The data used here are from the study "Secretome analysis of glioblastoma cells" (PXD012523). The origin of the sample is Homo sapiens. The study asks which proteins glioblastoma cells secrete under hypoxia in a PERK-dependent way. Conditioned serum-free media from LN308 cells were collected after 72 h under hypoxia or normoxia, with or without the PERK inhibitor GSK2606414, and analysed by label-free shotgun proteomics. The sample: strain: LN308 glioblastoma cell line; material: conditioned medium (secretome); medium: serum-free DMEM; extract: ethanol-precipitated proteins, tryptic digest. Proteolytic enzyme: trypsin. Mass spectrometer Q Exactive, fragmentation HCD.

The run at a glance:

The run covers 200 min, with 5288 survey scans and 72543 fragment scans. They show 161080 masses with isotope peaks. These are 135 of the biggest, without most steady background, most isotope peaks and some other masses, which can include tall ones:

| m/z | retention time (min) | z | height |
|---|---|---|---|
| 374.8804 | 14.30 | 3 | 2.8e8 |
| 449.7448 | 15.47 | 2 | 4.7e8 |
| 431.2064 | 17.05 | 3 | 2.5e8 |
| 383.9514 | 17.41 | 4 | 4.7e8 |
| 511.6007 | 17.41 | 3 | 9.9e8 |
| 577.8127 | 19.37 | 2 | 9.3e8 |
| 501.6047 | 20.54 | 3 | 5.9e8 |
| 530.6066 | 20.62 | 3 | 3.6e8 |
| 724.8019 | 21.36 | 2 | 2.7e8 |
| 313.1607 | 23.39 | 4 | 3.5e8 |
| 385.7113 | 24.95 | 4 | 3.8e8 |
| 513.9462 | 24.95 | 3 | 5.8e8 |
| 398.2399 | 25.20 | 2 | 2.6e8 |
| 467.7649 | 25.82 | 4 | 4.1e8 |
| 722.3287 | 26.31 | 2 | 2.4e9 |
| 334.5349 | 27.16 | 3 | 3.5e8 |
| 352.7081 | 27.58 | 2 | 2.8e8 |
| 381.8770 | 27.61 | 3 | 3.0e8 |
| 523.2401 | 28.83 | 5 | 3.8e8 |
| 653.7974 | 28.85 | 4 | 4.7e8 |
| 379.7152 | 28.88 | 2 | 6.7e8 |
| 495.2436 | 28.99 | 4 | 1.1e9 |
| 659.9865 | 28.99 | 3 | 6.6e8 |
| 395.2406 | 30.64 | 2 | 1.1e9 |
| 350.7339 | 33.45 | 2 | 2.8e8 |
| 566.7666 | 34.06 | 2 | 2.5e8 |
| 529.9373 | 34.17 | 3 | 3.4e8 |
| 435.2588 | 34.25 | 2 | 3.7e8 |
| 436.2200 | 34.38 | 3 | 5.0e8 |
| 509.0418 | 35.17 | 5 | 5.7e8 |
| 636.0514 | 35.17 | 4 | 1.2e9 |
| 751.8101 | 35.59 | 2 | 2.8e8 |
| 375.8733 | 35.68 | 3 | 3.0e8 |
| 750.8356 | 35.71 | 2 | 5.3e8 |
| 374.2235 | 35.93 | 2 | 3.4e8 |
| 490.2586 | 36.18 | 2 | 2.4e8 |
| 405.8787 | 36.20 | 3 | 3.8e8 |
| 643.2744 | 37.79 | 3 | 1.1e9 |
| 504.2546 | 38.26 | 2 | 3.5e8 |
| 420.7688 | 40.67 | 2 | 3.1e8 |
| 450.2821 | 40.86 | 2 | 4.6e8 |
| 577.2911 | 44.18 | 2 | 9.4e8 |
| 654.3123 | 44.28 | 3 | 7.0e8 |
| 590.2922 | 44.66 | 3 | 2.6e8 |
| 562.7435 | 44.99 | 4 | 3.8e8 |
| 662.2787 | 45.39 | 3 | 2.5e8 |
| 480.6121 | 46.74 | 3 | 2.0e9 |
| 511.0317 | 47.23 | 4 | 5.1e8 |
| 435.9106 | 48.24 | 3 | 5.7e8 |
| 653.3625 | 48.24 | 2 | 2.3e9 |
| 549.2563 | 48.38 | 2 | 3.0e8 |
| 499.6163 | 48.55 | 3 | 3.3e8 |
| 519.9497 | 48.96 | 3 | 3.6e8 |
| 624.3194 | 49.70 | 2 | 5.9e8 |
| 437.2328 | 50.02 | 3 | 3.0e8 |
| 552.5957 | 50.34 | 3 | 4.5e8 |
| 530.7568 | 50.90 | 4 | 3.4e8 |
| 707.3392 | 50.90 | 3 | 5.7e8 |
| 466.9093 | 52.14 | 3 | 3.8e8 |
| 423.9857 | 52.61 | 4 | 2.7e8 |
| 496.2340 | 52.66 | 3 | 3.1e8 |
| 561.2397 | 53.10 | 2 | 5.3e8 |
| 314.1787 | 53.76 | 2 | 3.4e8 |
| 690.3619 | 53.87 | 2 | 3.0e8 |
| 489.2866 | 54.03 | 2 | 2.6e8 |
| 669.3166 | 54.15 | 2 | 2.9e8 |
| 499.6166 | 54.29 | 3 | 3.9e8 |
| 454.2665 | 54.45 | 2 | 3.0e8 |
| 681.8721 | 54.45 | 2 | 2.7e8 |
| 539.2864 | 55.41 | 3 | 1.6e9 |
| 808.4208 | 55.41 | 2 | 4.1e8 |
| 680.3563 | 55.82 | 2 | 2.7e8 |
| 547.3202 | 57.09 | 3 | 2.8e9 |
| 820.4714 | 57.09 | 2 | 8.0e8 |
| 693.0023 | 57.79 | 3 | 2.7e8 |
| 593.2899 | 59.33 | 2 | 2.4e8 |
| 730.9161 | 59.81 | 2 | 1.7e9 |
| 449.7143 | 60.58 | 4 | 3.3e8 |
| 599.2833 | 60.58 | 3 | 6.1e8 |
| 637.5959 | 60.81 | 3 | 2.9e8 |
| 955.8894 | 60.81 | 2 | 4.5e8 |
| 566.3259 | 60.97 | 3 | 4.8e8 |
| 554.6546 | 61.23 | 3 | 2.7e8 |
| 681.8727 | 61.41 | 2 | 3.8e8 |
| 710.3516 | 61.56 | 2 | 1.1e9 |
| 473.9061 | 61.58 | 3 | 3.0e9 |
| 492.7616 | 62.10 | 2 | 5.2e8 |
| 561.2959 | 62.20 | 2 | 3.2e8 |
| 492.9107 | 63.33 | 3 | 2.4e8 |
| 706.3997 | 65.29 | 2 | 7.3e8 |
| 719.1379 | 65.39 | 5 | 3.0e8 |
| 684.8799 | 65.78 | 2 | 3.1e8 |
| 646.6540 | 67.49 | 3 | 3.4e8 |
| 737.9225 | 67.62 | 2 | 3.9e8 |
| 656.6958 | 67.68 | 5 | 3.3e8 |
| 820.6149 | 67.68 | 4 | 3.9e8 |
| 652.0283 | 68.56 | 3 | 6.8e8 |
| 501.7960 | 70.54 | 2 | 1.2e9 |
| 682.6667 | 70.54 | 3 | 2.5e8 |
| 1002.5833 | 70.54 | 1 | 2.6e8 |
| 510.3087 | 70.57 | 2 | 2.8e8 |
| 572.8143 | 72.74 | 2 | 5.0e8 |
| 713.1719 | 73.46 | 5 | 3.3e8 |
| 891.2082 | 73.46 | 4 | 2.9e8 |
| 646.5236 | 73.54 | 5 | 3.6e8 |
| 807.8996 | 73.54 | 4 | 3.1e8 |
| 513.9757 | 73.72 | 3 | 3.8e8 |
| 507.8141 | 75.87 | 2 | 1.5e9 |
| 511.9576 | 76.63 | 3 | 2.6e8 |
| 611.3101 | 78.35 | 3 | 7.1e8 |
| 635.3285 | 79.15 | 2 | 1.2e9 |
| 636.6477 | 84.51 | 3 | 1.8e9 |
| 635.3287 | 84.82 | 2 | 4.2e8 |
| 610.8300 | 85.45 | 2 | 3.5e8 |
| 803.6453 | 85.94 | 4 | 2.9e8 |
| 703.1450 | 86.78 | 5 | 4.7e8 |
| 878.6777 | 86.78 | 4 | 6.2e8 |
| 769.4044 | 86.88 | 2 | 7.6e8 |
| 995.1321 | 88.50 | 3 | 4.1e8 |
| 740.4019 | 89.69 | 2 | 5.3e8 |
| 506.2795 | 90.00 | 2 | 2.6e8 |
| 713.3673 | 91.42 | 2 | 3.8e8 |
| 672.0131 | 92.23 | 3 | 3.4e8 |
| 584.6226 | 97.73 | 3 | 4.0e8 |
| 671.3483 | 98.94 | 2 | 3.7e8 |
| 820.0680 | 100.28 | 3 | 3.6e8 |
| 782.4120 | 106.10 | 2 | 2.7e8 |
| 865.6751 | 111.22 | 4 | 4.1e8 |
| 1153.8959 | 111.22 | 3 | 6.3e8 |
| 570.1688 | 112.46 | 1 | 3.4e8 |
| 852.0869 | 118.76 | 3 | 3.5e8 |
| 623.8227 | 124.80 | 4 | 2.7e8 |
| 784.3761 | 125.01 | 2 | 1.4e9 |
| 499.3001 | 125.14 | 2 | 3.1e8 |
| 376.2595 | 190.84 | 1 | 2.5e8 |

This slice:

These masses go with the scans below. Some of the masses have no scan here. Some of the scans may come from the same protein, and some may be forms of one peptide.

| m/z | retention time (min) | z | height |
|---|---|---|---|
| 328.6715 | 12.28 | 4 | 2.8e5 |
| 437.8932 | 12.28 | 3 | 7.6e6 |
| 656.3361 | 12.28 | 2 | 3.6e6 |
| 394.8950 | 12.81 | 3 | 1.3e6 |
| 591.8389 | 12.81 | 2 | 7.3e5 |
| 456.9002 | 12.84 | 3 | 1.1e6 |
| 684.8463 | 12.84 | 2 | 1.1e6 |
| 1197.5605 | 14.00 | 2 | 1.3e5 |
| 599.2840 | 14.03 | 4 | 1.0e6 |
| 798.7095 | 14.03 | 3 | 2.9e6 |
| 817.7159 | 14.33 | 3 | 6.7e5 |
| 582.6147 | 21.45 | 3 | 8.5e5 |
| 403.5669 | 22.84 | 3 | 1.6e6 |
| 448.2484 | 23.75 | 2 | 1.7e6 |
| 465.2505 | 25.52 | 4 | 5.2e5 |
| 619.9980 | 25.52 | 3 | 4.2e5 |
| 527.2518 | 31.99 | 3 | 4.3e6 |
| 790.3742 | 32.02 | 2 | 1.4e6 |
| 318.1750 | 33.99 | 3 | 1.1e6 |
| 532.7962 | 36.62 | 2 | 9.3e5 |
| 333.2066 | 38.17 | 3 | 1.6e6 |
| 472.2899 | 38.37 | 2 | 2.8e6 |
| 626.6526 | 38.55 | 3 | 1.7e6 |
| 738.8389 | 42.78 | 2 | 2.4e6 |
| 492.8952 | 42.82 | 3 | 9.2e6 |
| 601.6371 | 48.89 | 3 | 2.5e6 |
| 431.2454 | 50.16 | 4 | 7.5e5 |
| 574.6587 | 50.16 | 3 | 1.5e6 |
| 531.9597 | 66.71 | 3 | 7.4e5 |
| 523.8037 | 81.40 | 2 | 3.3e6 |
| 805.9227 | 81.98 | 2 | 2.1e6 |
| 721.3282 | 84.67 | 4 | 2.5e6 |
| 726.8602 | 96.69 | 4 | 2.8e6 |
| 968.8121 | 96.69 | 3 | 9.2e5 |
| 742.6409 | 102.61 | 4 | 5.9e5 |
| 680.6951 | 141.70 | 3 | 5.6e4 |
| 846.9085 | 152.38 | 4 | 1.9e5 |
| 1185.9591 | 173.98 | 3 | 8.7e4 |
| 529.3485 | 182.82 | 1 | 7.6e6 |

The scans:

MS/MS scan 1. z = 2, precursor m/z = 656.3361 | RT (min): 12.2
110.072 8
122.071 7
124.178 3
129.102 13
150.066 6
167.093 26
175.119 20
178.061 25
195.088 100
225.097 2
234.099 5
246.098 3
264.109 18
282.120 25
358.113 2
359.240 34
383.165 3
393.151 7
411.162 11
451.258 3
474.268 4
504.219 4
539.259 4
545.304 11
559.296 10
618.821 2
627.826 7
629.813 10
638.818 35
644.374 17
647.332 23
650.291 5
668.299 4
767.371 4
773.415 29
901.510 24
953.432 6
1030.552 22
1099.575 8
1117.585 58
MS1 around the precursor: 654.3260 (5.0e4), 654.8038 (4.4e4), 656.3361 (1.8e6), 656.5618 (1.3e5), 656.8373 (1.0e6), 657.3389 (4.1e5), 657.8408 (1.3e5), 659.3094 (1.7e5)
Candidates, best first:
1) GHSEKEVADAIR	near certain
Protein: 45 kDa calcium-binding protein (SDF4, Q9BRK5)
What each peak is: 195.09 is b2; 1117.59 is y10; 359.24 is y3; 773.42 is y7; 167.09 is a2; 282.12 is b3; 901.51 is y8; 647.33 is precursor-H2O 2+; 1030.55 is y9; 175.12 is y1; 264.11 is b3-H2O; 644.37 is y6; 411.16 is b4; 545.30 is y5; 559.30 is y10 2+; 110.07 is immonium H; 1099.58 is y10-H2O; 627.83 is y11 2+; 393.15 is b4-H2O; 953.43 is b9; 650.29 is b6-H2O; 539.26 is b5; 767.37 is b7; 668.30 is b6; 474.27 is y4; 451.26 is y8 2+; 383.17 is a4; 618.82 is y11-H2O 2+; 225.10 is int HS

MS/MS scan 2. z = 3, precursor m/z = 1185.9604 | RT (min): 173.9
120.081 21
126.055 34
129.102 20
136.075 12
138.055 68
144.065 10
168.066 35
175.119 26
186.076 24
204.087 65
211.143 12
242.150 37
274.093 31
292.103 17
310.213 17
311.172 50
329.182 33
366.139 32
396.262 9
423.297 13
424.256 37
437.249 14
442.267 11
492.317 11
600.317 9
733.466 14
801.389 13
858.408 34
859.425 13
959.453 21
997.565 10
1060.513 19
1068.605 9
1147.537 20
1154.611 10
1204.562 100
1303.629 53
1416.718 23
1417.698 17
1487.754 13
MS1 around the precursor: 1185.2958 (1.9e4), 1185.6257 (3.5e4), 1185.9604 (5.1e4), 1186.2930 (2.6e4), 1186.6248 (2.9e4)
Candidates, best first: unidentified

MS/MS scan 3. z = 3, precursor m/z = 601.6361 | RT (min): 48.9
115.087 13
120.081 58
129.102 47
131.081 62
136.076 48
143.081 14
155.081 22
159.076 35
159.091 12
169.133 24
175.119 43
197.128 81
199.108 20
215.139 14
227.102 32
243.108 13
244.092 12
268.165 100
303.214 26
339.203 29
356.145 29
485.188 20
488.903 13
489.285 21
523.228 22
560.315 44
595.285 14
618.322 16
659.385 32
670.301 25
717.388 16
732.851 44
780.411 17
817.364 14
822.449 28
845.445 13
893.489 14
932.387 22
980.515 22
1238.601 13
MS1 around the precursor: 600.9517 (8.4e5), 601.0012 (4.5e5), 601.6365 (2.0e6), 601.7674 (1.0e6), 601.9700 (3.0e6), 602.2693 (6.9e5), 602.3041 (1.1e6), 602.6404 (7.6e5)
Candidates, best first:
1) [Delta:H(2)C(2)]-LGAAPEEESAYVAGEKR	very likely
Protein: NSFL1 cofactor p47 (NSFL1C, Q9UNZ2)
What each peak is: 268.17 is b3; 197.13 is b2; 131.08 is int SA-CO; 136.08 is immonium Y; 560.32 is y5; 732.85 is y13 2+; 175.12 is y1; 159.08 is int SA; 659.39 is y6; 227.10 is int PE; 356.15 is int PEE; 339.20 is b4; 822.45 is y7; 303.21 is y2; 169.13 is a2; 980.52 is y9; 485.19 is int PEEE; 199.11 is int PE-CO; 893.49 is y8; 143.08 is int AA; 115.09 is int AA-CO; 1238.60 is y11

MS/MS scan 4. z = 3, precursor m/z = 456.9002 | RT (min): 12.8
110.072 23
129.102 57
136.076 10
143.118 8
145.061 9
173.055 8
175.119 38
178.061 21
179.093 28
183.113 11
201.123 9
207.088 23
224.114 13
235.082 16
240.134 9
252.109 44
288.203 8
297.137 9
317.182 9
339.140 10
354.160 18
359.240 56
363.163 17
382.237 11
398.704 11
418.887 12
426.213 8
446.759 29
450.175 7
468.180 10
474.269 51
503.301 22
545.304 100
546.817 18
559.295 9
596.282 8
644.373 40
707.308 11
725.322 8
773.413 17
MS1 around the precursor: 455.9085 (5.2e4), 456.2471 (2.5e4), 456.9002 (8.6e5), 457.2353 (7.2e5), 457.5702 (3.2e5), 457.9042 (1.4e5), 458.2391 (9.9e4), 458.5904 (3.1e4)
Against scan 1, this peptide measures about 57.02 Da heavier. The peaks in common include scan 1's y1, y3, y4, y5, y6, y7 and y10 2+. Shifted by that mass: that scan's b2 to 252.11, b3 to 339.14, b4 to 468.18, b5 to 596.28, b6 to 725.32.
Candidates, best first:
1) [Carbamidomethyl]-GHSEKEVADAIR	toss-up
2) GH[Carbamidomethyl]SEKEVADAIR	long shot
The fragments leave the site open.
Protein: 45 kDa calcium-binding protein (SDF4, Q9BRK5), if the peptide is right
What each peak is, taking the likeliest candidate: 545.30 is y5; 359.24 is y3; 474.27 is y4; 252.11 is b2; 644.37 is y6; 175.12 is y1; 110.07 is immonium H; 354.16 is b6-H2O 2+; 363.16 is b6 2+; 773.41 is y7; 224.11 is a2; 418.89 is y11 3+; 707.31 is b6-H2O; 339.14 is b3; 468.18 is b4; 559.30 is y10 2+; 288.20 is y2; 596.28 is b5; 725.32 is b6; 450.18 is b4-H2O

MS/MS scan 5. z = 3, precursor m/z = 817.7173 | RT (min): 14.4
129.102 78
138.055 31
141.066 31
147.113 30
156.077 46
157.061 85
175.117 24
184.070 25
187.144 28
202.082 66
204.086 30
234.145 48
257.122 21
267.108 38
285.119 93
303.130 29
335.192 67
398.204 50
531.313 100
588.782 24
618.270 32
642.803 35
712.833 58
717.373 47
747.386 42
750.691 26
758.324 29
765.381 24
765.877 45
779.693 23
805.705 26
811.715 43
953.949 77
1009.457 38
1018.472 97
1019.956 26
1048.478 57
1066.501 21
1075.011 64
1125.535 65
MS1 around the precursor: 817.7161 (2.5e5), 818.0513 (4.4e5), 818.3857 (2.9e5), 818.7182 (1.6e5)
Candidates, best first:
1) [Carbamidomethyl]-GSTIETEQKEDKGEDSEPVTSK	likely
Protein: Protein enabled homolog (ENAH, Q8N8S7), if the peptide is right
What each peak is: 531.31 is y5; 1018.47 is y18 2+; 285.12 is b3-H2O; 129.10 is y1-H2O; 953.95 is y17 2+; 335.19 is y3; 202.08 is b2; 1125.54 is y20 2+; 1075.01 is y19 2+; 1048.48 is y10; 398.20 is b4-H2O; 234.15 is y2; 811.72 is precursor-H2O 3+; 747.39 is y7; 147.11 is y1; 303.13 is b3; 750.69 is y20 3+; 184.07 is b2-H2O; 1066.50 is y19-NH3 2+

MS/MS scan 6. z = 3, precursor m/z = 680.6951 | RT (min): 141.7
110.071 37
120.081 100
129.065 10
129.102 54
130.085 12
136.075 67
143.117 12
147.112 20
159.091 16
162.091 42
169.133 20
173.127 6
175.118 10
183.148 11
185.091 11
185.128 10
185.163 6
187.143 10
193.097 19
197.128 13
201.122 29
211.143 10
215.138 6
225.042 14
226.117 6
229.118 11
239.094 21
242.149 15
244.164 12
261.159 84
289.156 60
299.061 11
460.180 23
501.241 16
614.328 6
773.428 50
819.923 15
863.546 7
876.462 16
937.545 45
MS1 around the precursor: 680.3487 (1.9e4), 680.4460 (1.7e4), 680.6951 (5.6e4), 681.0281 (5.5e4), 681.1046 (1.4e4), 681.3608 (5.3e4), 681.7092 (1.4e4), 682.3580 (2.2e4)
Candidates, best first:
1) [Delta:H(2)C(2)]-VYIGSFWSHPLLIPDNR	toss-up
Protein: EH domain-containing protein 1 (EHD1, Q9H4M9) (or a close relative), if the peptide is right
What each peak is: 120.08 is immonium F; 261.16 is a2; 136.08 is immonium Y; 289.16 is b2; 937.55 is y8; 110.07 is immonium H; 159.09 is immonium W; 501.24 is y4; 876.46 is b15 2+; 819.92 is y14 2+; 183.15 is int PL-CO; 175.12 is y1; 211.14 is int PL; 614.33 is y5

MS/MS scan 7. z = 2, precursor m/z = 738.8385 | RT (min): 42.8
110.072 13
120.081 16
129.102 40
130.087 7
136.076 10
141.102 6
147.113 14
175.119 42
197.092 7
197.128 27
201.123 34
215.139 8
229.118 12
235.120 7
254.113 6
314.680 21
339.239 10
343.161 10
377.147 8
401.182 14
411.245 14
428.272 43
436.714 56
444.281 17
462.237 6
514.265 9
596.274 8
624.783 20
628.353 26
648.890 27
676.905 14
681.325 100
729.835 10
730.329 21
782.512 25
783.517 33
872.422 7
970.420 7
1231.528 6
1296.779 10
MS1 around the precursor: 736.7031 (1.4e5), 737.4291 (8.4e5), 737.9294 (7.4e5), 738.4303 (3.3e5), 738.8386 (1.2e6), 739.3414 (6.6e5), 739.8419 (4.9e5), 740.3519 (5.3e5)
Candidates, best first:
1) DLGGFDEDAEPRR	near certain
Protein: 45 kDa calcium-binding protein (SDF4, Q9BRK5)
What each peak is: 681.33 is y12 2+; 436.71 is y7 2+; 428.27 is y3; 175.12 is y1; 201.12 is a2; 628.35 is y5; 730.33 is precursor-NH3 2+; 624.78 is y11 2+; 120.08 is immonium F; 411.25 is y3-NH3; 229.12 is b2; 343.16 is b4; 729.84 is precursor-H2O 2+; 596.27 is y10 2+; 377.15 is int GGFD; 872.42 is y7; 970.42 is y8-NH3; 1231.53 is y11-NH3

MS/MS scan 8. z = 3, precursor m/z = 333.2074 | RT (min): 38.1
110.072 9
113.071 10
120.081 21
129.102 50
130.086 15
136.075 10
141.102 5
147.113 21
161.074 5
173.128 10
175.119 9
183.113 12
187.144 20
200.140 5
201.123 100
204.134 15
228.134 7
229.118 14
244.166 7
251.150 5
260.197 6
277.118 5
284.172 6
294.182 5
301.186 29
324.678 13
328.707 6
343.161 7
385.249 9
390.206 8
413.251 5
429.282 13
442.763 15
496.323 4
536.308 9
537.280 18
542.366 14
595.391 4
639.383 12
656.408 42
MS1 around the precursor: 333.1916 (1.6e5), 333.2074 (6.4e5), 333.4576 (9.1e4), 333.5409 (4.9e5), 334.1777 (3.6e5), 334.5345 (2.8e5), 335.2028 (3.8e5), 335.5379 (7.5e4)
Candidates, best first:
1) IDLNLKGPK	toss-up
2) LDLNLKGPK	toss-up
These differ only by I and L, which have the same mass.
Protein: Neuroblast differentiation-associated protein AHNAK (AHNAK, Q09666)
What each peak is, taking the likeliest candidate: 201.12 is a2; 129.10 is y1-H2O; 656.41 is y6; 301.19 is y3; 147.11 is y1; 442.76 is y8 2+; 130.09 is y1-NH3; 229.12 is b2; 542.37 is y5; 429.28 is y4; 639.38 is y6-NH3; 385.25 is y7 2+; 228.13 is int LN; 244.17 is y2; 343.16 is int DLN; 328.71 is y6 2+; 413.25 is int NLKG; 200.14 is int LN-CO

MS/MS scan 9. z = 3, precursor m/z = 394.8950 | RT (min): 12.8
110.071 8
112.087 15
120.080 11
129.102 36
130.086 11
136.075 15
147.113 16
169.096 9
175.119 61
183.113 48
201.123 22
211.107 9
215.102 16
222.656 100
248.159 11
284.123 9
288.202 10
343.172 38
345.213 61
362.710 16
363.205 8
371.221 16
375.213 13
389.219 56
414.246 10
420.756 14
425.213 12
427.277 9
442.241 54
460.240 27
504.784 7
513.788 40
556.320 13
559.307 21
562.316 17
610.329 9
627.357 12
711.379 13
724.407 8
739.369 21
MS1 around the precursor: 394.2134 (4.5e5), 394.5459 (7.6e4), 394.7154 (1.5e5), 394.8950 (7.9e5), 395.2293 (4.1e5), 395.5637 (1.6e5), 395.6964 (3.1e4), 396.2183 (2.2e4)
Candidates, best first:
1) RGEVPAELRR	near certain
Protein: NSFL1 cofactor p47 (NSFL1C, Q9UNZ2)
What each peak is: 222.66 is y3 2+; 175.12 is y1; 389.22 is precursor-NH3 3+; 442.24 is b4; 513.79 is y9 2+; 343.17 is b3; 739.37 is b7; 362.71 is y6-NH3 2+; 371.22 is y6 2+; 112.09 is immonium R-NH3; 420.76 is y7 2+; 556.32 is y4-NH3; 711.38 is a7; 425.21 is b4-NH3; 627.36 is y5-NH3; 414.25 is a4; 610.33 is b6; 427.28 is y3-NH3; 169.10 is int PA; 724.41 is y6-NH3; 504.78 is b9 2+

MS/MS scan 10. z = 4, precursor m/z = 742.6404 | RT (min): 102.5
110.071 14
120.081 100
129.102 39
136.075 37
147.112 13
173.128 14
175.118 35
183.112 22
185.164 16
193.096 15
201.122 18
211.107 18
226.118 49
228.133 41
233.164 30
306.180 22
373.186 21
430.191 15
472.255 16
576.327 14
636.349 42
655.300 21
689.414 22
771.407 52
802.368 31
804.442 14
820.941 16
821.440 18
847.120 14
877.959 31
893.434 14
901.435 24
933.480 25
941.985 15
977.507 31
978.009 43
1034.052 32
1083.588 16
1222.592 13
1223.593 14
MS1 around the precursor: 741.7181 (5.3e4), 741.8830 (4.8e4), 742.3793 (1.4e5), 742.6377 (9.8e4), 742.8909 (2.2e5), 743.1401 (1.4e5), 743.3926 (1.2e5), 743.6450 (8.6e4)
Candidates, best first:
1) LNSDPQFVLAQNVGTTHDLLDIC[Carbamidomethyl]LKR	near certain
Protein: Bleomycin hydrolase (BLMH, Q13867)
What each peak is: 120.08 is immonium F; 771.41 is y13 2+; 226.12 is int PQ; 978.01 is y17 2+ M+1; 228.13 is b2; 175.12 is y1; 1034.05 is y18 2+; 977.51 is y17 2+; 877.96 is y15 2+; 802.37 is b7; 933.48 is y16-NH3 2+; 901.44 is b8; 689.41 is y5; 373.19 is int PQF; 655.30 is b6; 821.44 is y14 2+ M+1; 211.11 is b2-NH3; 820.94 is y14 2+; 472.26 is int PQFV; 1083.59 is y19 2+; 941.99 is y16 2+; 430.19 is b4; 110.07 is immonium H; 576.33 is y4; 804.44 is y6

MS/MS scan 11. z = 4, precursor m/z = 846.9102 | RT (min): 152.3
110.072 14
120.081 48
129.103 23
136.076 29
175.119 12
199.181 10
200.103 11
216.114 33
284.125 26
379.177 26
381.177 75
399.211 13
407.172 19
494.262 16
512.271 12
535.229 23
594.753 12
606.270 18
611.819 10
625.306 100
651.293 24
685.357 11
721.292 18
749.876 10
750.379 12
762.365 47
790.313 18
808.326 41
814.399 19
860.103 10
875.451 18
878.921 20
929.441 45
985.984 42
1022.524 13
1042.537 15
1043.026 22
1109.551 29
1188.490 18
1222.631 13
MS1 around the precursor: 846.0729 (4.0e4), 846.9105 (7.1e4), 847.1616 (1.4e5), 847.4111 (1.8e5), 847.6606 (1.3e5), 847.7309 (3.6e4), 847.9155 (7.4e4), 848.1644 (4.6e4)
Candidates, best first:
1) [Carbamidomethyl]-WYQADSPPADLLLTEEEFLSFLHPEHSR	likely
Protein: 45 kDa calcium-binding protein (SDF4, Q9BRK5), if the peptide is right
What each peak is: 625.31 is y5; 381.18 is int PPAD; 120.08 is immonium F; 762.37 is y6; 929.44 is y15 2+; 985.98 is y16 2+; 808.33 is b6; 216.11 is a1; 1109.55 is y9; 136.08 is immonium Y; 284.13 is int PAD; 379.18 is a2; 535.23 is b3; 878.92 is y14 2+; 814.40 is y13 2+; 407.17 is b2; 875.45 is y7; 1188.49 is b10; 721.29 is b5; 790.31 is b6-H2O; 606.27 is b4; 494.26 is int PPADL; 1042.54 is y17 2+; 110.07 is immonium H; 1022.52 is y8; 399.21 is y3; 1222.63 is y10; 175.12 is y1; 750.38 is y12 2+ M+1; 200.10 is int QA; 685.36 is y11 2+; 749.88 is y12 2+; 611.82 is y10 2+

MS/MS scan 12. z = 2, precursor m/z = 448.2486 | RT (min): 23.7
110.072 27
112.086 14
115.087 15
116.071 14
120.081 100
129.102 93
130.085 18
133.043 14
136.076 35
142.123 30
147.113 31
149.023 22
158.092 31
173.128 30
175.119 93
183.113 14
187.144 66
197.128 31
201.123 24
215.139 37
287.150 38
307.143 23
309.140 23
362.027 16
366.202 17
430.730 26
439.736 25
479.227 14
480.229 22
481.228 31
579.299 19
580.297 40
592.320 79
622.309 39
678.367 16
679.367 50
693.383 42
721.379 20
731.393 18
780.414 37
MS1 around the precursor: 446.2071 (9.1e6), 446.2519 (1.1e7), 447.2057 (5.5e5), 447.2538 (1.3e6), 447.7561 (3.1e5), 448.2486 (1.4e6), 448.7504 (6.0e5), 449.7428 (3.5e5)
Candidates, best first:
1) FRGFGGVR	very likely
Protein: Xaa-Pro dipeptidase (PEPD, P12955)
What each peak is: 120.08 is immonium F; 175.12 is y1; 592.32 is y6; 693.38 is a7; 622.31 is b6; 287.15 is b2-NH3; 158.09 is y1-NH3; 439.74 is precursor-NH3 2+; 721.38 is b7; 731.39 is y7-NH3; 366.20 is y7-NH3 2+; 112.09 is immonium R-NH3

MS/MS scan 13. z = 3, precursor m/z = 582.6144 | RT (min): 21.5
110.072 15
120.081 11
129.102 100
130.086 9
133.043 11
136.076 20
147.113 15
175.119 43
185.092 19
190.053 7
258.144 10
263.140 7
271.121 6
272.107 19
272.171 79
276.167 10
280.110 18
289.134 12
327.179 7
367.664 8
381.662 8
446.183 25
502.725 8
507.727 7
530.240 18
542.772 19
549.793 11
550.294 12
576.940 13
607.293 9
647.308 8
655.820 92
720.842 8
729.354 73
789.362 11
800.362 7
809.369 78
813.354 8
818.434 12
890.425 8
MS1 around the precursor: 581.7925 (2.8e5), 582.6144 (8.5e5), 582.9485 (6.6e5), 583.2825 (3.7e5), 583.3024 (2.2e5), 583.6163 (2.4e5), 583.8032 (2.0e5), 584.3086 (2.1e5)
Candidates, best first:
1) KC[Carbamidomethyl]FPESYTTEATRR	very likely
Protein: Bleomycin hydrolase (BLMH, Q13867)
What each peak is: 655.82 is y11 2+; 809.37 is y13 2+; 729.35 is y12 2+; 175.12 is y1; 136.08 is immonium Y; 542.77 is y9 2+; 272.11 is b2-NH3; 576.94 is precursor-NH3 3+; 289.13 is b2; 120.08 is immonium F; 133.04 is immonium C(cam); 607.29 is y10 2+; 647.31 is y11-NH3 2+; 720.84 is y12-NH3 2+; 800.36 is y13-H2O 2+; 271.12 is b2-H2O

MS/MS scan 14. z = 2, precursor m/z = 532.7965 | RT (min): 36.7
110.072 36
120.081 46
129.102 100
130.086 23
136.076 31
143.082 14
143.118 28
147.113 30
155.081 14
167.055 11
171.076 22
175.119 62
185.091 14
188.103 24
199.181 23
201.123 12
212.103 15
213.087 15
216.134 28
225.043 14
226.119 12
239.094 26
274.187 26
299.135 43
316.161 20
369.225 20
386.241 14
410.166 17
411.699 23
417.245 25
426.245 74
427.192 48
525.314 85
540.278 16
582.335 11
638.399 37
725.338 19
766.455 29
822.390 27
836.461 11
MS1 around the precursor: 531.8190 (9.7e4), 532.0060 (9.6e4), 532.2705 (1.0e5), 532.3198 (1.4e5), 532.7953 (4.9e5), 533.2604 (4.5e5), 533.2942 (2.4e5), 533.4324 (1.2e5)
Candidates, best first:
1) [Delta:H(2)C(2)]-SGQQIVGPPR	very likely
Protein: NSFL1 cofactor p47 (NSFL1C, Q9UNZ2)
What each peak is: 525.31 is y5; 426.25 is y4; 175.12 is y1; 427.19 is b4; 299.14 is b3; 638.40 is y6; 766.46 is y7; 171.08 is b2; 369.23 is y3; 410.17 is b4-NH3; 540.28 is b5; 155.08 is int GP; 143.08 is a2

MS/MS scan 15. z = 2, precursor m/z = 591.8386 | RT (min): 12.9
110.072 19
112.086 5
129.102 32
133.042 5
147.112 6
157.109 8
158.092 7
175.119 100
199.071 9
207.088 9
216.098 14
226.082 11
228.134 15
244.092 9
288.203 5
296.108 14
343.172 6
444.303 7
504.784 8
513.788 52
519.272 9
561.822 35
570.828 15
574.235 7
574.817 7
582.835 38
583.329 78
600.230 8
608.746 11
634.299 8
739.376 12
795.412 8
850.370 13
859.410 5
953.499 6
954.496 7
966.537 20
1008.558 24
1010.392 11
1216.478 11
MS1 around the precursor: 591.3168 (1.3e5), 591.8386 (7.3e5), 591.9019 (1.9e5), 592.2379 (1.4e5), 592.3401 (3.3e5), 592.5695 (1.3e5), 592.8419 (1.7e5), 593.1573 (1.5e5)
The same neutral mass as scan 9, at another charge and at about the same time. Shared peaks include that scan's b3, b7, b9 2+, y1 and y9 2+.
Candidates, best first:
1) RGEVPAELRR	very likely
Protein: NSFL1 cofactor p47 (NSFL1C, Q9UNZ2)
What each peak is: 175.12 is y1; 583.33 is precursor-NH3 2+; 513.79 is y9 2+; 582.84 is precursor-H2O 2+; 1008.56 is b9; 739.38 is b7; 504.78 is b9 2+; 157.11 is y1-H2O; 444.30 is y3; 158.09 is y1-NH3; 343.17 is b3; 112.09 is immonium R-NH3

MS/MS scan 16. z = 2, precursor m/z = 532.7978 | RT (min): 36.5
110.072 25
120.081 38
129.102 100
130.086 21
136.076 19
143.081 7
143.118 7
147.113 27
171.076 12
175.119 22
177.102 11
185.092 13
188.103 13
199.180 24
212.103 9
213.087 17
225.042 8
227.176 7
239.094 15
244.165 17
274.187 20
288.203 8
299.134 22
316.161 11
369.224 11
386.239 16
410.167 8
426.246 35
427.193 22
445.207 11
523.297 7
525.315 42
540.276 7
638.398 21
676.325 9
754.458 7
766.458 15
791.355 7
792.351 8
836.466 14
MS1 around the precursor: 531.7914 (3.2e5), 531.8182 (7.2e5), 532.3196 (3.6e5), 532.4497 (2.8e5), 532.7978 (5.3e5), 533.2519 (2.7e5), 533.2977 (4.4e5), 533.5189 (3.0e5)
The same precursor as scan 14 and at about the same time. Recurring here: scan 14's b4, b5, y1, y3, y4, y5, y6 and y7.
Candidates, best first:
1) [Delta:H(2)C(2)]-SGQQIVGPPR	likely
Protein: NSFL1 cofactor p47 (NSFL1C, Q9UNZ2), if the peptide is right
What each peak is: 525.32 is y5; 426.25 is y4; 175.12 is y1; 427.19 is b4; 299.13 is b3; 638.40 is y6; 766.46 is y7; 171.08 is b2; 369.22 is y3; 410.17 is b4-NH3; 143.08 is a2; 540.28 is b5

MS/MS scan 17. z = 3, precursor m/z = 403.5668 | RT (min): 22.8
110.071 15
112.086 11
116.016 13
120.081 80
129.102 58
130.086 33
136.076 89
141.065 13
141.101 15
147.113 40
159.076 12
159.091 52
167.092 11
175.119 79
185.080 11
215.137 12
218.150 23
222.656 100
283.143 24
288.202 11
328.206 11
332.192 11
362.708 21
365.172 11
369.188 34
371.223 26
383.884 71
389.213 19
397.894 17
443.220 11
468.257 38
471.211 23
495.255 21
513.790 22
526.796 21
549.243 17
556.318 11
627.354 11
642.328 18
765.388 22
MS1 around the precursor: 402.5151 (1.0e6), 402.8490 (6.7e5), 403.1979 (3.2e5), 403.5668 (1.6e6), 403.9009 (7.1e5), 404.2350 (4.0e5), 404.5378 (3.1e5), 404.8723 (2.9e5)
Relative to scan 9, this peptide measures about 26.02 Da heavier. Recurring here: that scan's y1, y3 2+, y6 2+ and y9 2+. Shifted by that mass: that scan's b3 to 369.19, b4 to 468.26, b7 to 765.39.
Candidates, best first:
1) [Delta:H(2)C(2)]-RGEVPAELRR	toss-up
Protein: NSFL1 cofactor p47 (NSFL1C, Q9UNZ2), if the peptide is right
What each peak is: 222.66 is y3 2+; 175.12 is y1; 468.26 is b4; 369.19 is b3; 371.22 is y6 2+; 513.79 is y9 2+; 765.39 is b7; 362.71 is y6-NH3 2+; 397.89 is precursor-NH3 3+; 556.32 is y4-NH3; 112.09 is immonium R-NH3; 627.35 is y5-NH3

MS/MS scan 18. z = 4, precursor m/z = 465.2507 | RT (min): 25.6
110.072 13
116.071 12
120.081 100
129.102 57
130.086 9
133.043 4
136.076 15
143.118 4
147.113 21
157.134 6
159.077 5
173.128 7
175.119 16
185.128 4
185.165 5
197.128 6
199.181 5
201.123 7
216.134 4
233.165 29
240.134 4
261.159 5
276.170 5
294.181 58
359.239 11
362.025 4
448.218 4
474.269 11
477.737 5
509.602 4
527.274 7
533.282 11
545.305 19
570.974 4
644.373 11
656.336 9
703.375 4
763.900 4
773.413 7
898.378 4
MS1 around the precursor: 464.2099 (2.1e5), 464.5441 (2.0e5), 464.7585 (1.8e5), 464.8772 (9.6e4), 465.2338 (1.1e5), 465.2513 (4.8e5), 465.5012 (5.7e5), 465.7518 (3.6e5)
Against scan 1, this peptide measures about 546.32 Da heavier. Recurring here: scan 1's y1, y3, y4, y5, y6 and y7.
Candidates, best first:
1) FLASKGHSEKEVADAIR	near certain
Protein: 45 kDa calcium-binding protein (SDF4, Q9BRK5)
What each peak is: 120.08 is immonium F; 233.17 is a2; 545.31 is y5; 175.12 is y1; 110.07 is immonium H; 533.28 is y15 3+; 644.37 is y6; 474.27 is y4; 359.24 is y3; 656.34 is y12 2+; 773.41 is y7; 157.13 is int LA-CO; 261.16 is b2; 159.08 is int AS; 216.13 is int SK; 509.60 is y14 3+; 185.13 is int LA; 763.90 is y14 2+; 570.97 is y16 3+

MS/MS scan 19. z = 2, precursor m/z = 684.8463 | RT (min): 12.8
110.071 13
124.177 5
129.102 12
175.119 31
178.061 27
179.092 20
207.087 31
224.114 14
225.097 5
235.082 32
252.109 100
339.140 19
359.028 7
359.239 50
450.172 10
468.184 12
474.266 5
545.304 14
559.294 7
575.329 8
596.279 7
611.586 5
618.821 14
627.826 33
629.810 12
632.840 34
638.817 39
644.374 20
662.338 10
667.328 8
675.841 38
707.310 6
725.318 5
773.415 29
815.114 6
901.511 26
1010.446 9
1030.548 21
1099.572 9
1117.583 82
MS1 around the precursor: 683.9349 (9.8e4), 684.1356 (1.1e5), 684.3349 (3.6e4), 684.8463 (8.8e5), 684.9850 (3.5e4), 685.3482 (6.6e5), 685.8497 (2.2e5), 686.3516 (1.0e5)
Against scan 1, this peptide measures about 57.02 Da heavier. The peaks in common include that scan's y5, y6, y7, y8, y9, y10, y10 2+ and y11 2+. Moved by the same mass: scan 1's b2 to 252.11, b3 to 339.14, b4 to 468.18, b5 to 596.28, b6 to 725.32.
Candidates, best first:
1) [Carbamidomethyl]-GHSEKEVADAIR	toss-up
2) GH[Carbamidomethyl]SEKEVADAIR	long shot
The fragments leave the site open.
Protein: 45 kDa calcium-binding protein (SDF4, Q9BRK5)
What each peak is, taking the likeliest candidate: 252.11 is b2; 1117.58 is y10; 359.24 is y3; 675.84 is precursor-H2O 2+; 627.83 is y11 2+; 175.12 is y1; 207.09 is int HS-H2O; 773.42 is y7; 901.51 is y8; 1030.55 is y9; 644.37 is y6; 339.14 is b3; 545.30 is y5; 618.82 is y11-H2O 2+; 224.11 is a2; 110.07 is immonium H; 468.18 is b4; 450.17 is b4-H2O; 1010.45 is b9; 1099.57 is y10-H2O; 596.28 is b5; 559.29 is y10 2+; 707.31 is b6-H2O; 474.27 is y4; 225.10 is int HS; 725.32 is b6

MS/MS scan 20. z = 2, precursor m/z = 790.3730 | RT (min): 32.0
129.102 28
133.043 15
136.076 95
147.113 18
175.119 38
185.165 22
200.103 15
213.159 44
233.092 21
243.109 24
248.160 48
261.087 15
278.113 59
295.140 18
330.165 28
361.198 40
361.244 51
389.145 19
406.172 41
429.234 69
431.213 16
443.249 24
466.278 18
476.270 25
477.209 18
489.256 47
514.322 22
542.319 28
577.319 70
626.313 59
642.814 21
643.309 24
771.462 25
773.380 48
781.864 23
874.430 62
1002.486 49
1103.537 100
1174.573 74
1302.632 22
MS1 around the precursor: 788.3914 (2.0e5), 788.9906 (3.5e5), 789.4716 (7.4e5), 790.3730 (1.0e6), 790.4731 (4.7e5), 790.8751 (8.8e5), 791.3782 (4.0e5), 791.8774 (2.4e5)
Candidates, best first:
1) YNQATQTFHQWR	near certain
Protein: Protein enabled homolog (ENAH, Q8N8S7)
What each peak is: 1103.54 is y8; 136.08 is immonium Y; 1174.57 is y9; 874.43 is y6; 278.11 is b2; 626.31 is y4; 1002.49 is y7; 773.38 is y5; 489.26 is y3; 406.17 is b3; 361.20 is y2; 175.12 is y1; 643.31 is y10-NH3 2+; 243.11 is int NQ; 781.86 is precursor-NH3 2+; 1302.63 is y10; 642.81 is y10-H2O 2+; 389.15 is b3-NH3; 477.21 is b4; 261.09 is b2-NH3; 200.10 is int QA

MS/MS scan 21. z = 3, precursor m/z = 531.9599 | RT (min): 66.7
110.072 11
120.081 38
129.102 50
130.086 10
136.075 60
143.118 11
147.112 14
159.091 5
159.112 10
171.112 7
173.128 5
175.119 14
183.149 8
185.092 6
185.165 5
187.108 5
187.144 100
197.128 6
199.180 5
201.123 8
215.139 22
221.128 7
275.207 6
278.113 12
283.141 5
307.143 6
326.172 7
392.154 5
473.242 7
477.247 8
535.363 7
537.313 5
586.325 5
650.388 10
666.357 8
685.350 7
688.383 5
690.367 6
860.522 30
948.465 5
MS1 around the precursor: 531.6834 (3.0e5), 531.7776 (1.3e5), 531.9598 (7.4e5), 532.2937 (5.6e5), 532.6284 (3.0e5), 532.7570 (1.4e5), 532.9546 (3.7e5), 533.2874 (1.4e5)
Candidates, best first:
1) TLYNNQPIDFLKK	near certain
Protein: Bleomycin hydrolase (BLMH, Q13867)
What each peak is: 187.14 is a2; 136.08 is immonium Y; 129.10 is y1-H2O; 120.08 is immonium F; 860.52 is y7; 215.14 is b2; 147.11 is y1; 278.11 is int YN; 130.09 is y1-NH3; 650.39 is y5; 326.17 is int PID; 473.24 is int PIDF; 535.36 is y4; 197.13 is b2-H2O; 275.21 is y2; 690.37 is y11 2+; 586.33 is int PIDFL; 392.15 is int YNN

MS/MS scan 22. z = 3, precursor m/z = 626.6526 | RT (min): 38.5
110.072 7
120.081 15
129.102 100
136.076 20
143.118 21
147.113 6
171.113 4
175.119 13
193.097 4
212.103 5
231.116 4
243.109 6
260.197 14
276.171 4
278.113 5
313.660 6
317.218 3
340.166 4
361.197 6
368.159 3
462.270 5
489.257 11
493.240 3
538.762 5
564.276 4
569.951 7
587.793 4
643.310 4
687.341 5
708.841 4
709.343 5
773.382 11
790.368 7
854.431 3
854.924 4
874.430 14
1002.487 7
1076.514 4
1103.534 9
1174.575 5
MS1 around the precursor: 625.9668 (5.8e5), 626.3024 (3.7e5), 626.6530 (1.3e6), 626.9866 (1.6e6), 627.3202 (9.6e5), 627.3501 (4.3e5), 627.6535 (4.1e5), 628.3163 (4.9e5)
Against scan 20, the neutral mass is about 298.20 Da heavier. Recurring here: scan 20's y1, y2, y3, y5, y6, y7, y8 and y9.
Candidates, best first:
1) GLKYNQATQTFHQWR	near certain
Protein: Protein enabled homolog (ENAH, Q8N8S7)
What each peak is: 143.12 is a2; 136.08 is immonium Y; 120.08 is immonium F; 874.43 is y6; 175.12 is y1; 489.26 is y3; 773.38 is y5; 1103.53 is y8; 1002.49 is y7; 110.07 is immonium H; 790.37 is y12 2+; 569.95 is y13 3+; 361.20 is y2; 313.66 is y4 2+; 243.11 is int NQ; 709.34 is y11 2+ M+1; 687.34 is b6-NH3; 1174.58 is y9; 462.27 is b4; 278.11 is int YN; 708.84 is y11 2+; 643.31 is y10-NH3 2+; 171.11 is b2; 587.79 is y9 2+; 493.24 is y7-NH3 2+

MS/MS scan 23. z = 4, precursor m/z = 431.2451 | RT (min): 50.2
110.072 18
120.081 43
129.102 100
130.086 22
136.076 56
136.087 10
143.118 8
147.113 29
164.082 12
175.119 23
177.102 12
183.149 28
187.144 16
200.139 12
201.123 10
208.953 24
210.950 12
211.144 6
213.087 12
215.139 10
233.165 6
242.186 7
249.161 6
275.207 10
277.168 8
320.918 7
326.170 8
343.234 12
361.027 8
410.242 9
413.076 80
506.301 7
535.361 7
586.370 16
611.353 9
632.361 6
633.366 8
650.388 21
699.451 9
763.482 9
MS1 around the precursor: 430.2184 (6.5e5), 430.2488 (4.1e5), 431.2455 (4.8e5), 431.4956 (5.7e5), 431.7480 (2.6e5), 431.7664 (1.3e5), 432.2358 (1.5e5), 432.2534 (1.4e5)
Relative to scan 21, the neutral mass is about 128.09 Da heavier. Shared peaks include scan 21's y1, y2, y4 and y5. Moved by the same mass: that scan's b2 to 343.23 (b3 here).
Candidates, best first:
1) KTLYNNQPIDFLKK	near certain
Protein: Bleomycin hydrolase (BLMH, Q13867)
What each peak is: 129.10 is y1-H2O; 136.08 is immonium Y; 120.08 is immonium F; 147.11 is y1; 130.09 is y1-NH3; 650.39 is y5; 343.23 is b3; 275.21 is y2; 763.48 is y6; 633.37 is y5-NH3; 326.17 is int PID; 506.30 is b4; 535.36 is y4

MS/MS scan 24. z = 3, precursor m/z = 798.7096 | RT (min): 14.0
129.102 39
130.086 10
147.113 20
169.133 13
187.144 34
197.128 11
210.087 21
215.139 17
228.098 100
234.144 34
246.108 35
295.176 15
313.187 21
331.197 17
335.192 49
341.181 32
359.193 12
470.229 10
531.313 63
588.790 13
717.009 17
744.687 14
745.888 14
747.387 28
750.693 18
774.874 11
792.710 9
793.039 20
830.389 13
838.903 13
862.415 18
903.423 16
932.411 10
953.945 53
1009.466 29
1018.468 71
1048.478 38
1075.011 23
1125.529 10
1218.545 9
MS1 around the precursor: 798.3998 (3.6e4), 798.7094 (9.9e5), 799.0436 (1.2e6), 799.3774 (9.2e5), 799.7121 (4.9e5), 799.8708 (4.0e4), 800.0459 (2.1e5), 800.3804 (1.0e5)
Candidates, best first:
1) GSTIETEQKEDKGEDSEPVTSK	near certain
Protein: Protein enabled homolog (ENAH, Q8N8S7)
What each peak is: 228.10 is b3-H2O; 1018.47 is y18 2+; 531.31 is y5; 953.95 is y17 2+; 335.19 is y3; 129.10 is y1-H2O; 1048.48 is y10; 246.11 is b3; 187.14 is int TI-CO; 234.14 is y2; 341.18 is b4-H2O; 1009.47 is y18-H2O 2+; 747.39 is y7; 1075.01 is y19 2+; 793.04 is precursor-NH3 3+; 147.11 is y1; 862.42 is y8; 750.69 is y20 3+; 717.01 is y19 3+; 215.14 is int TI; 331.20 is a4; 903.42 is y16 2+; 830.39 is y15-NH3 2+; 838.90 is y15 2+; 169.13 is int PV-CO; 588.79 is y11 2+; 359.19 is b4; 197.13 is int PV; 774.87 is y14 2+; 130.09 is y1-NH3; 470.23 is b5-H2O; 1125.53 is y20 2+; 932.41 is b17 2+; 792.71 is precursor-H2O 3+; 1218.55 is b11

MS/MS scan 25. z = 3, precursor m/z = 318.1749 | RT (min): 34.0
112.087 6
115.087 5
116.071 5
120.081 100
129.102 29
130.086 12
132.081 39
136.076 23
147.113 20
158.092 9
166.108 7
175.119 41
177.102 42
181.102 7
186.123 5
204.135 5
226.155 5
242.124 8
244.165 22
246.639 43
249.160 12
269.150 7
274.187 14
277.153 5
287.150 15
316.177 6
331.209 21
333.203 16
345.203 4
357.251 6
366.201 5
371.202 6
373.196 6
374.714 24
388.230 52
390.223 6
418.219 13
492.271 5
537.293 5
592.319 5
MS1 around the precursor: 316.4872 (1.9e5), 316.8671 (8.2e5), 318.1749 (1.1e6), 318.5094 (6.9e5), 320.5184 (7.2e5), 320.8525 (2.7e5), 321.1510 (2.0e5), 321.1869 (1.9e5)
Candidates, best first:
1) [Carbamidomethyl]-FRGFGGVR	very likely
Protein: Xaa-Pro dipeptidase (PEPD, P12955)
What each peak is: 120.08 is immonium F; 388.23 is y4; 177.10 is a1; 175.12 is y1; 374.71 is y7 2+; 331.21 is y3; 333.20 is a2; 274.19 is y2; 418.22 is b3; 158.09 is y1-NH3; 166.11 is y3 2+; 181.10 is b2 2+; 371.20 is y4-NH3; 390.22 is a3; 112.09 is immonium R-NH3; 366.20 is y7-NH3 2+; 592.32 is y6

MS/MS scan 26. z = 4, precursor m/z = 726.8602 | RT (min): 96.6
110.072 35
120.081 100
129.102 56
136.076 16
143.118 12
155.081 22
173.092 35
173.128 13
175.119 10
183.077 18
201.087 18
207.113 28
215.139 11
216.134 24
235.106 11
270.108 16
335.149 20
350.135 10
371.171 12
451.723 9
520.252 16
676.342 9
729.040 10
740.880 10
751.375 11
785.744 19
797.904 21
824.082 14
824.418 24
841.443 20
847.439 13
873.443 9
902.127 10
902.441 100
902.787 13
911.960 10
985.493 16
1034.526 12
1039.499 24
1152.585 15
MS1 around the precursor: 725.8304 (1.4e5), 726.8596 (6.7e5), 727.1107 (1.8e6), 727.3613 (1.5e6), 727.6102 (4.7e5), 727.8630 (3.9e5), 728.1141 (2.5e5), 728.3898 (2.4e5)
Candidates, best first:
1) EASFDGISKFEVNNTILHPEIVEC[Carbamidomethyl]R	near certain
Protein: Xaa-Pro dipeptidase (PEPD, P12955)
What each peak is: 120.08 is immonium F; 902.44 is y7; 173.09 is a2; 110.07 is immonium H; 207.11 is int SF-CO; 1039.50 is y8; 824.42 is y21 3+ M+1; 216.13 is int SK; 797.90 is y13 2+; 335.15 is y2; 785.74 is y20 3+; 183.08 is b2-H2O; 201.09 is b2; 270.11 is b3-H2O; 985.49 is y16 2+; 520.25 is y8 2+; 1152.59 is y9; 824.08 is y21 3+; 847.44 is y14 2+; 235.11 is int SF; 215.14 is int TI; 175.12 is y1; 350.14 is int SFD; 740.88 is y12 2+; 729.04 is y18 3+; 911.96 is y15 2+; 451.72 is y7 2+; 676.34 is y5

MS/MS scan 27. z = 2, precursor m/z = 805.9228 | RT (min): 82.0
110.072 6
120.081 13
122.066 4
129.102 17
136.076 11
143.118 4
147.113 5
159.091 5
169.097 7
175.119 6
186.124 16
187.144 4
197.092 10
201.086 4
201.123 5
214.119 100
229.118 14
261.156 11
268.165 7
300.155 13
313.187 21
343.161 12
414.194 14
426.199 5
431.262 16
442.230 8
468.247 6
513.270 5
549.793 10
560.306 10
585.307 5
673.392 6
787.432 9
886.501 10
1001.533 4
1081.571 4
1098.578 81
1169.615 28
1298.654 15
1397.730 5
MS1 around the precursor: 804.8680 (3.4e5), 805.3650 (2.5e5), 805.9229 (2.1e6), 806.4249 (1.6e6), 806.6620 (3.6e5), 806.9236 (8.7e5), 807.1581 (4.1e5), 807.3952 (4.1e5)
Candidates, best first:
1) VNVEAPDVNLEGLGGK	near certain
Protein: Neuroblast differentiation-associated protein AHNAK (AHNAK, Q09666)
What each peak is: 214.12 is b2; 1098.58 is y11; 1169.62 is y12; 313.19 is b3; 129.10 is y1-H2O; 431.26 is y5; 186.12 is a2; 1298.65 is y13; 229.12 is int VE; 300.16 is int VEA; 343.16 is int NVE; 261.16 is y3; 197.09 is b2-NH3; 549.79 is y11 2+; 886.50 is y9; 560.31 is y6; 787.43 is y8; 442.23 is b4; 169.10 is int AP; 673.39 is y7; 585.31 is y12 2+; 1397.73 is y14; 513.27 is b5; 201.12 is int VE-CO; 426.20 is int PDVN; 147.11 is y1; 1001.53 is y10; 201.09 is int EA

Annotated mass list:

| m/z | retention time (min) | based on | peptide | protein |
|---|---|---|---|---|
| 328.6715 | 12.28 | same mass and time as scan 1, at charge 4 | GHSEKEVADAIR | SDF4 |
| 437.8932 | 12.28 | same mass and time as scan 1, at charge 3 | GHSEKEVADAIR | SDF4 |
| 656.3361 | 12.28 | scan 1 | GHSEKEVADAIR | SDF4 |
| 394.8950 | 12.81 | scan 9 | RGEVPAELRR | NSFL1C |
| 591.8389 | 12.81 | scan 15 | RGEVPAELRR | NSFL1C |
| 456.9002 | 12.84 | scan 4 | [Carbamidomethyl]-GHSEKEVADAIR (uncertain) | SDF4, if the peptide is right |
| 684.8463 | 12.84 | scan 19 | [Carbamidomethyl]-GHSEKEVADAIR (site uncertain) | SDF4 |
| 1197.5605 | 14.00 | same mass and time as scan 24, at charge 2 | GSTIETEQKEDKGEDSEPVTSK | ENAH |
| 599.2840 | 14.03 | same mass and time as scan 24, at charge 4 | GSTIETEQKEDKGEDSEPVTSK | ENAH |
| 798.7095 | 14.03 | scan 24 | GSTIETEQKEDKGEDSEPVTSK | ENAH |
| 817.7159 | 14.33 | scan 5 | [Carbamidomethyl]-GSTIETEQKEDKGEDSEPVTSK (uncertain) | ENAH, if the peptide is right |
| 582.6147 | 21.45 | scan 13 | KC[Carbamidomethyl]FPESYTTEATRR | BLMH |
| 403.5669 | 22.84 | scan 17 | [Delta:H(2)C(2)]-RGEVPAELRR (uncertain) | NSFL1C, if the peptide is right |
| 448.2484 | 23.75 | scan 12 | FRGFGGVR | PEPD |
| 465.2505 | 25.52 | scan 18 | FLASKGHSEKEVADAIR | SDF4 |
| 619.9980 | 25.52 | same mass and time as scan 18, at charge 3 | FLASKGHSEKEVADAIR | SDF4 |
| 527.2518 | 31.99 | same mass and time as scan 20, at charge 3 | YNQATQTFHQWR | ENAH |
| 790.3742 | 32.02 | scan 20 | YNQATQTFHQWR | ENAH |
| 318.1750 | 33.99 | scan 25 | [Carbamidomethyl]-FRGFGGVR | PEPD |
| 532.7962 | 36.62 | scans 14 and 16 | [Delta:H(2)C(2)]-SGQQIVGPPR | NSFL1C |
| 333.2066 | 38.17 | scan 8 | IDLNLKGPK (I or L uncertain) | AHNAK |
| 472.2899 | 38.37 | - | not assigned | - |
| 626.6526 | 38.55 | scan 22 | GLKYNQATQTFHQWR | ENAH |
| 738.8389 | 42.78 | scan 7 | DLGGFDEDAEPRR | SDF4 |
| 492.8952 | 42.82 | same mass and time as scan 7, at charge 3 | DLGGFDEDAEPRR | SDF4 |
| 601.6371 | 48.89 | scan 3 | [Delta:H(2)C(2)]-LGAAPEEESAYVAGEKR | NSFL1C |
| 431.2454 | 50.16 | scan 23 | KTLYNNQPIDFLKK | BLMH |
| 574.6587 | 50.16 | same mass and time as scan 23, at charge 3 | KTLYNNQPIDFLKK | BLMH |
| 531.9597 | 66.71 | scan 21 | TLYNNQPIDFLKK | BLMH |
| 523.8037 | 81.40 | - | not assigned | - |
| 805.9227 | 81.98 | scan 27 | VNVEAPDVNLEGLGGK | AHNAK |
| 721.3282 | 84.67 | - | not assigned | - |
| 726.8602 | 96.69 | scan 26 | EASFDGISKFEVNNTILHPEIVEC[Carbamidomethyl]R | PEPD |
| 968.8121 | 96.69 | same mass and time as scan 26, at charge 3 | EASFDGISKFEVNNTILHPEIVEC[Carbamidomethyl]R | PEPD |
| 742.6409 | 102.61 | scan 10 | LNSDPQFVLAQNVGTTHDLLDIC[Carbamidomethyl]LKR | BLMH |
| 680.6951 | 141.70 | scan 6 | [Delta:H(2)C(2)]-VYIGSFWSHPLLIPDNR (only a guess) | EHD1 (or a close relative), if the peptide is right |
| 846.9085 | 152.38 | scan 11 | [Carbamidomethyl]-WYQADSPPADLLLTEEEFLSFLHPEHSR (uncertain) | SDF4, if the peptide is right |
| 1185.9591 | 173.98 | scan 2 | not assigned | - |
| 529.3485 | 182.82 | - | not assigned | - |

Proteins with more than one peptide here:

- Scans 1, 7, 18 and 19: 3 peptides of 45 kDa calcium-binding protein (SDF4, Q9BRK5). These scans cover residues 86-98 and 166-182 of its 362 residues. Scans 4 and 11 may belong here too.
- Scans 3, 9, 14 and 15: 3 peptides of NSFL1 cofactor p47 (NSFL1C, Q9UNZ2). These scans cover residues 102-111, 157-173 and 215-224 of its 370 residues. Scans 16 and 17 may belong here too.
- Scans 8 and 27: 2 peptides of Neuroblast differentiation-associated protein AHNAK (AHNAK, Q09666). These scans cover residues 664-679 and 2712-2720 of its 5890 residues.
- Scans 10, 13, 21 and 23: 4 peptides of Bleomycin hydrolase (BLMH, Q13867). These scans cover residues 18-43, 163-176 and 297-310 of its 455 residues.
- Scans 12, 25 and 26: 2 peptides of Xaa-Pro dipeptidase (PEPD, P12955). These scans cover residues 160-184 and 443-450 of its 493 residues.
- Scans 20, 22 and 24: 3 peptides of Protein enabled homolog (ENAH, Q8N8S7). These scans cover residues 67-81 and 462-483 of its 591 residues. Scan 5 may belong here too.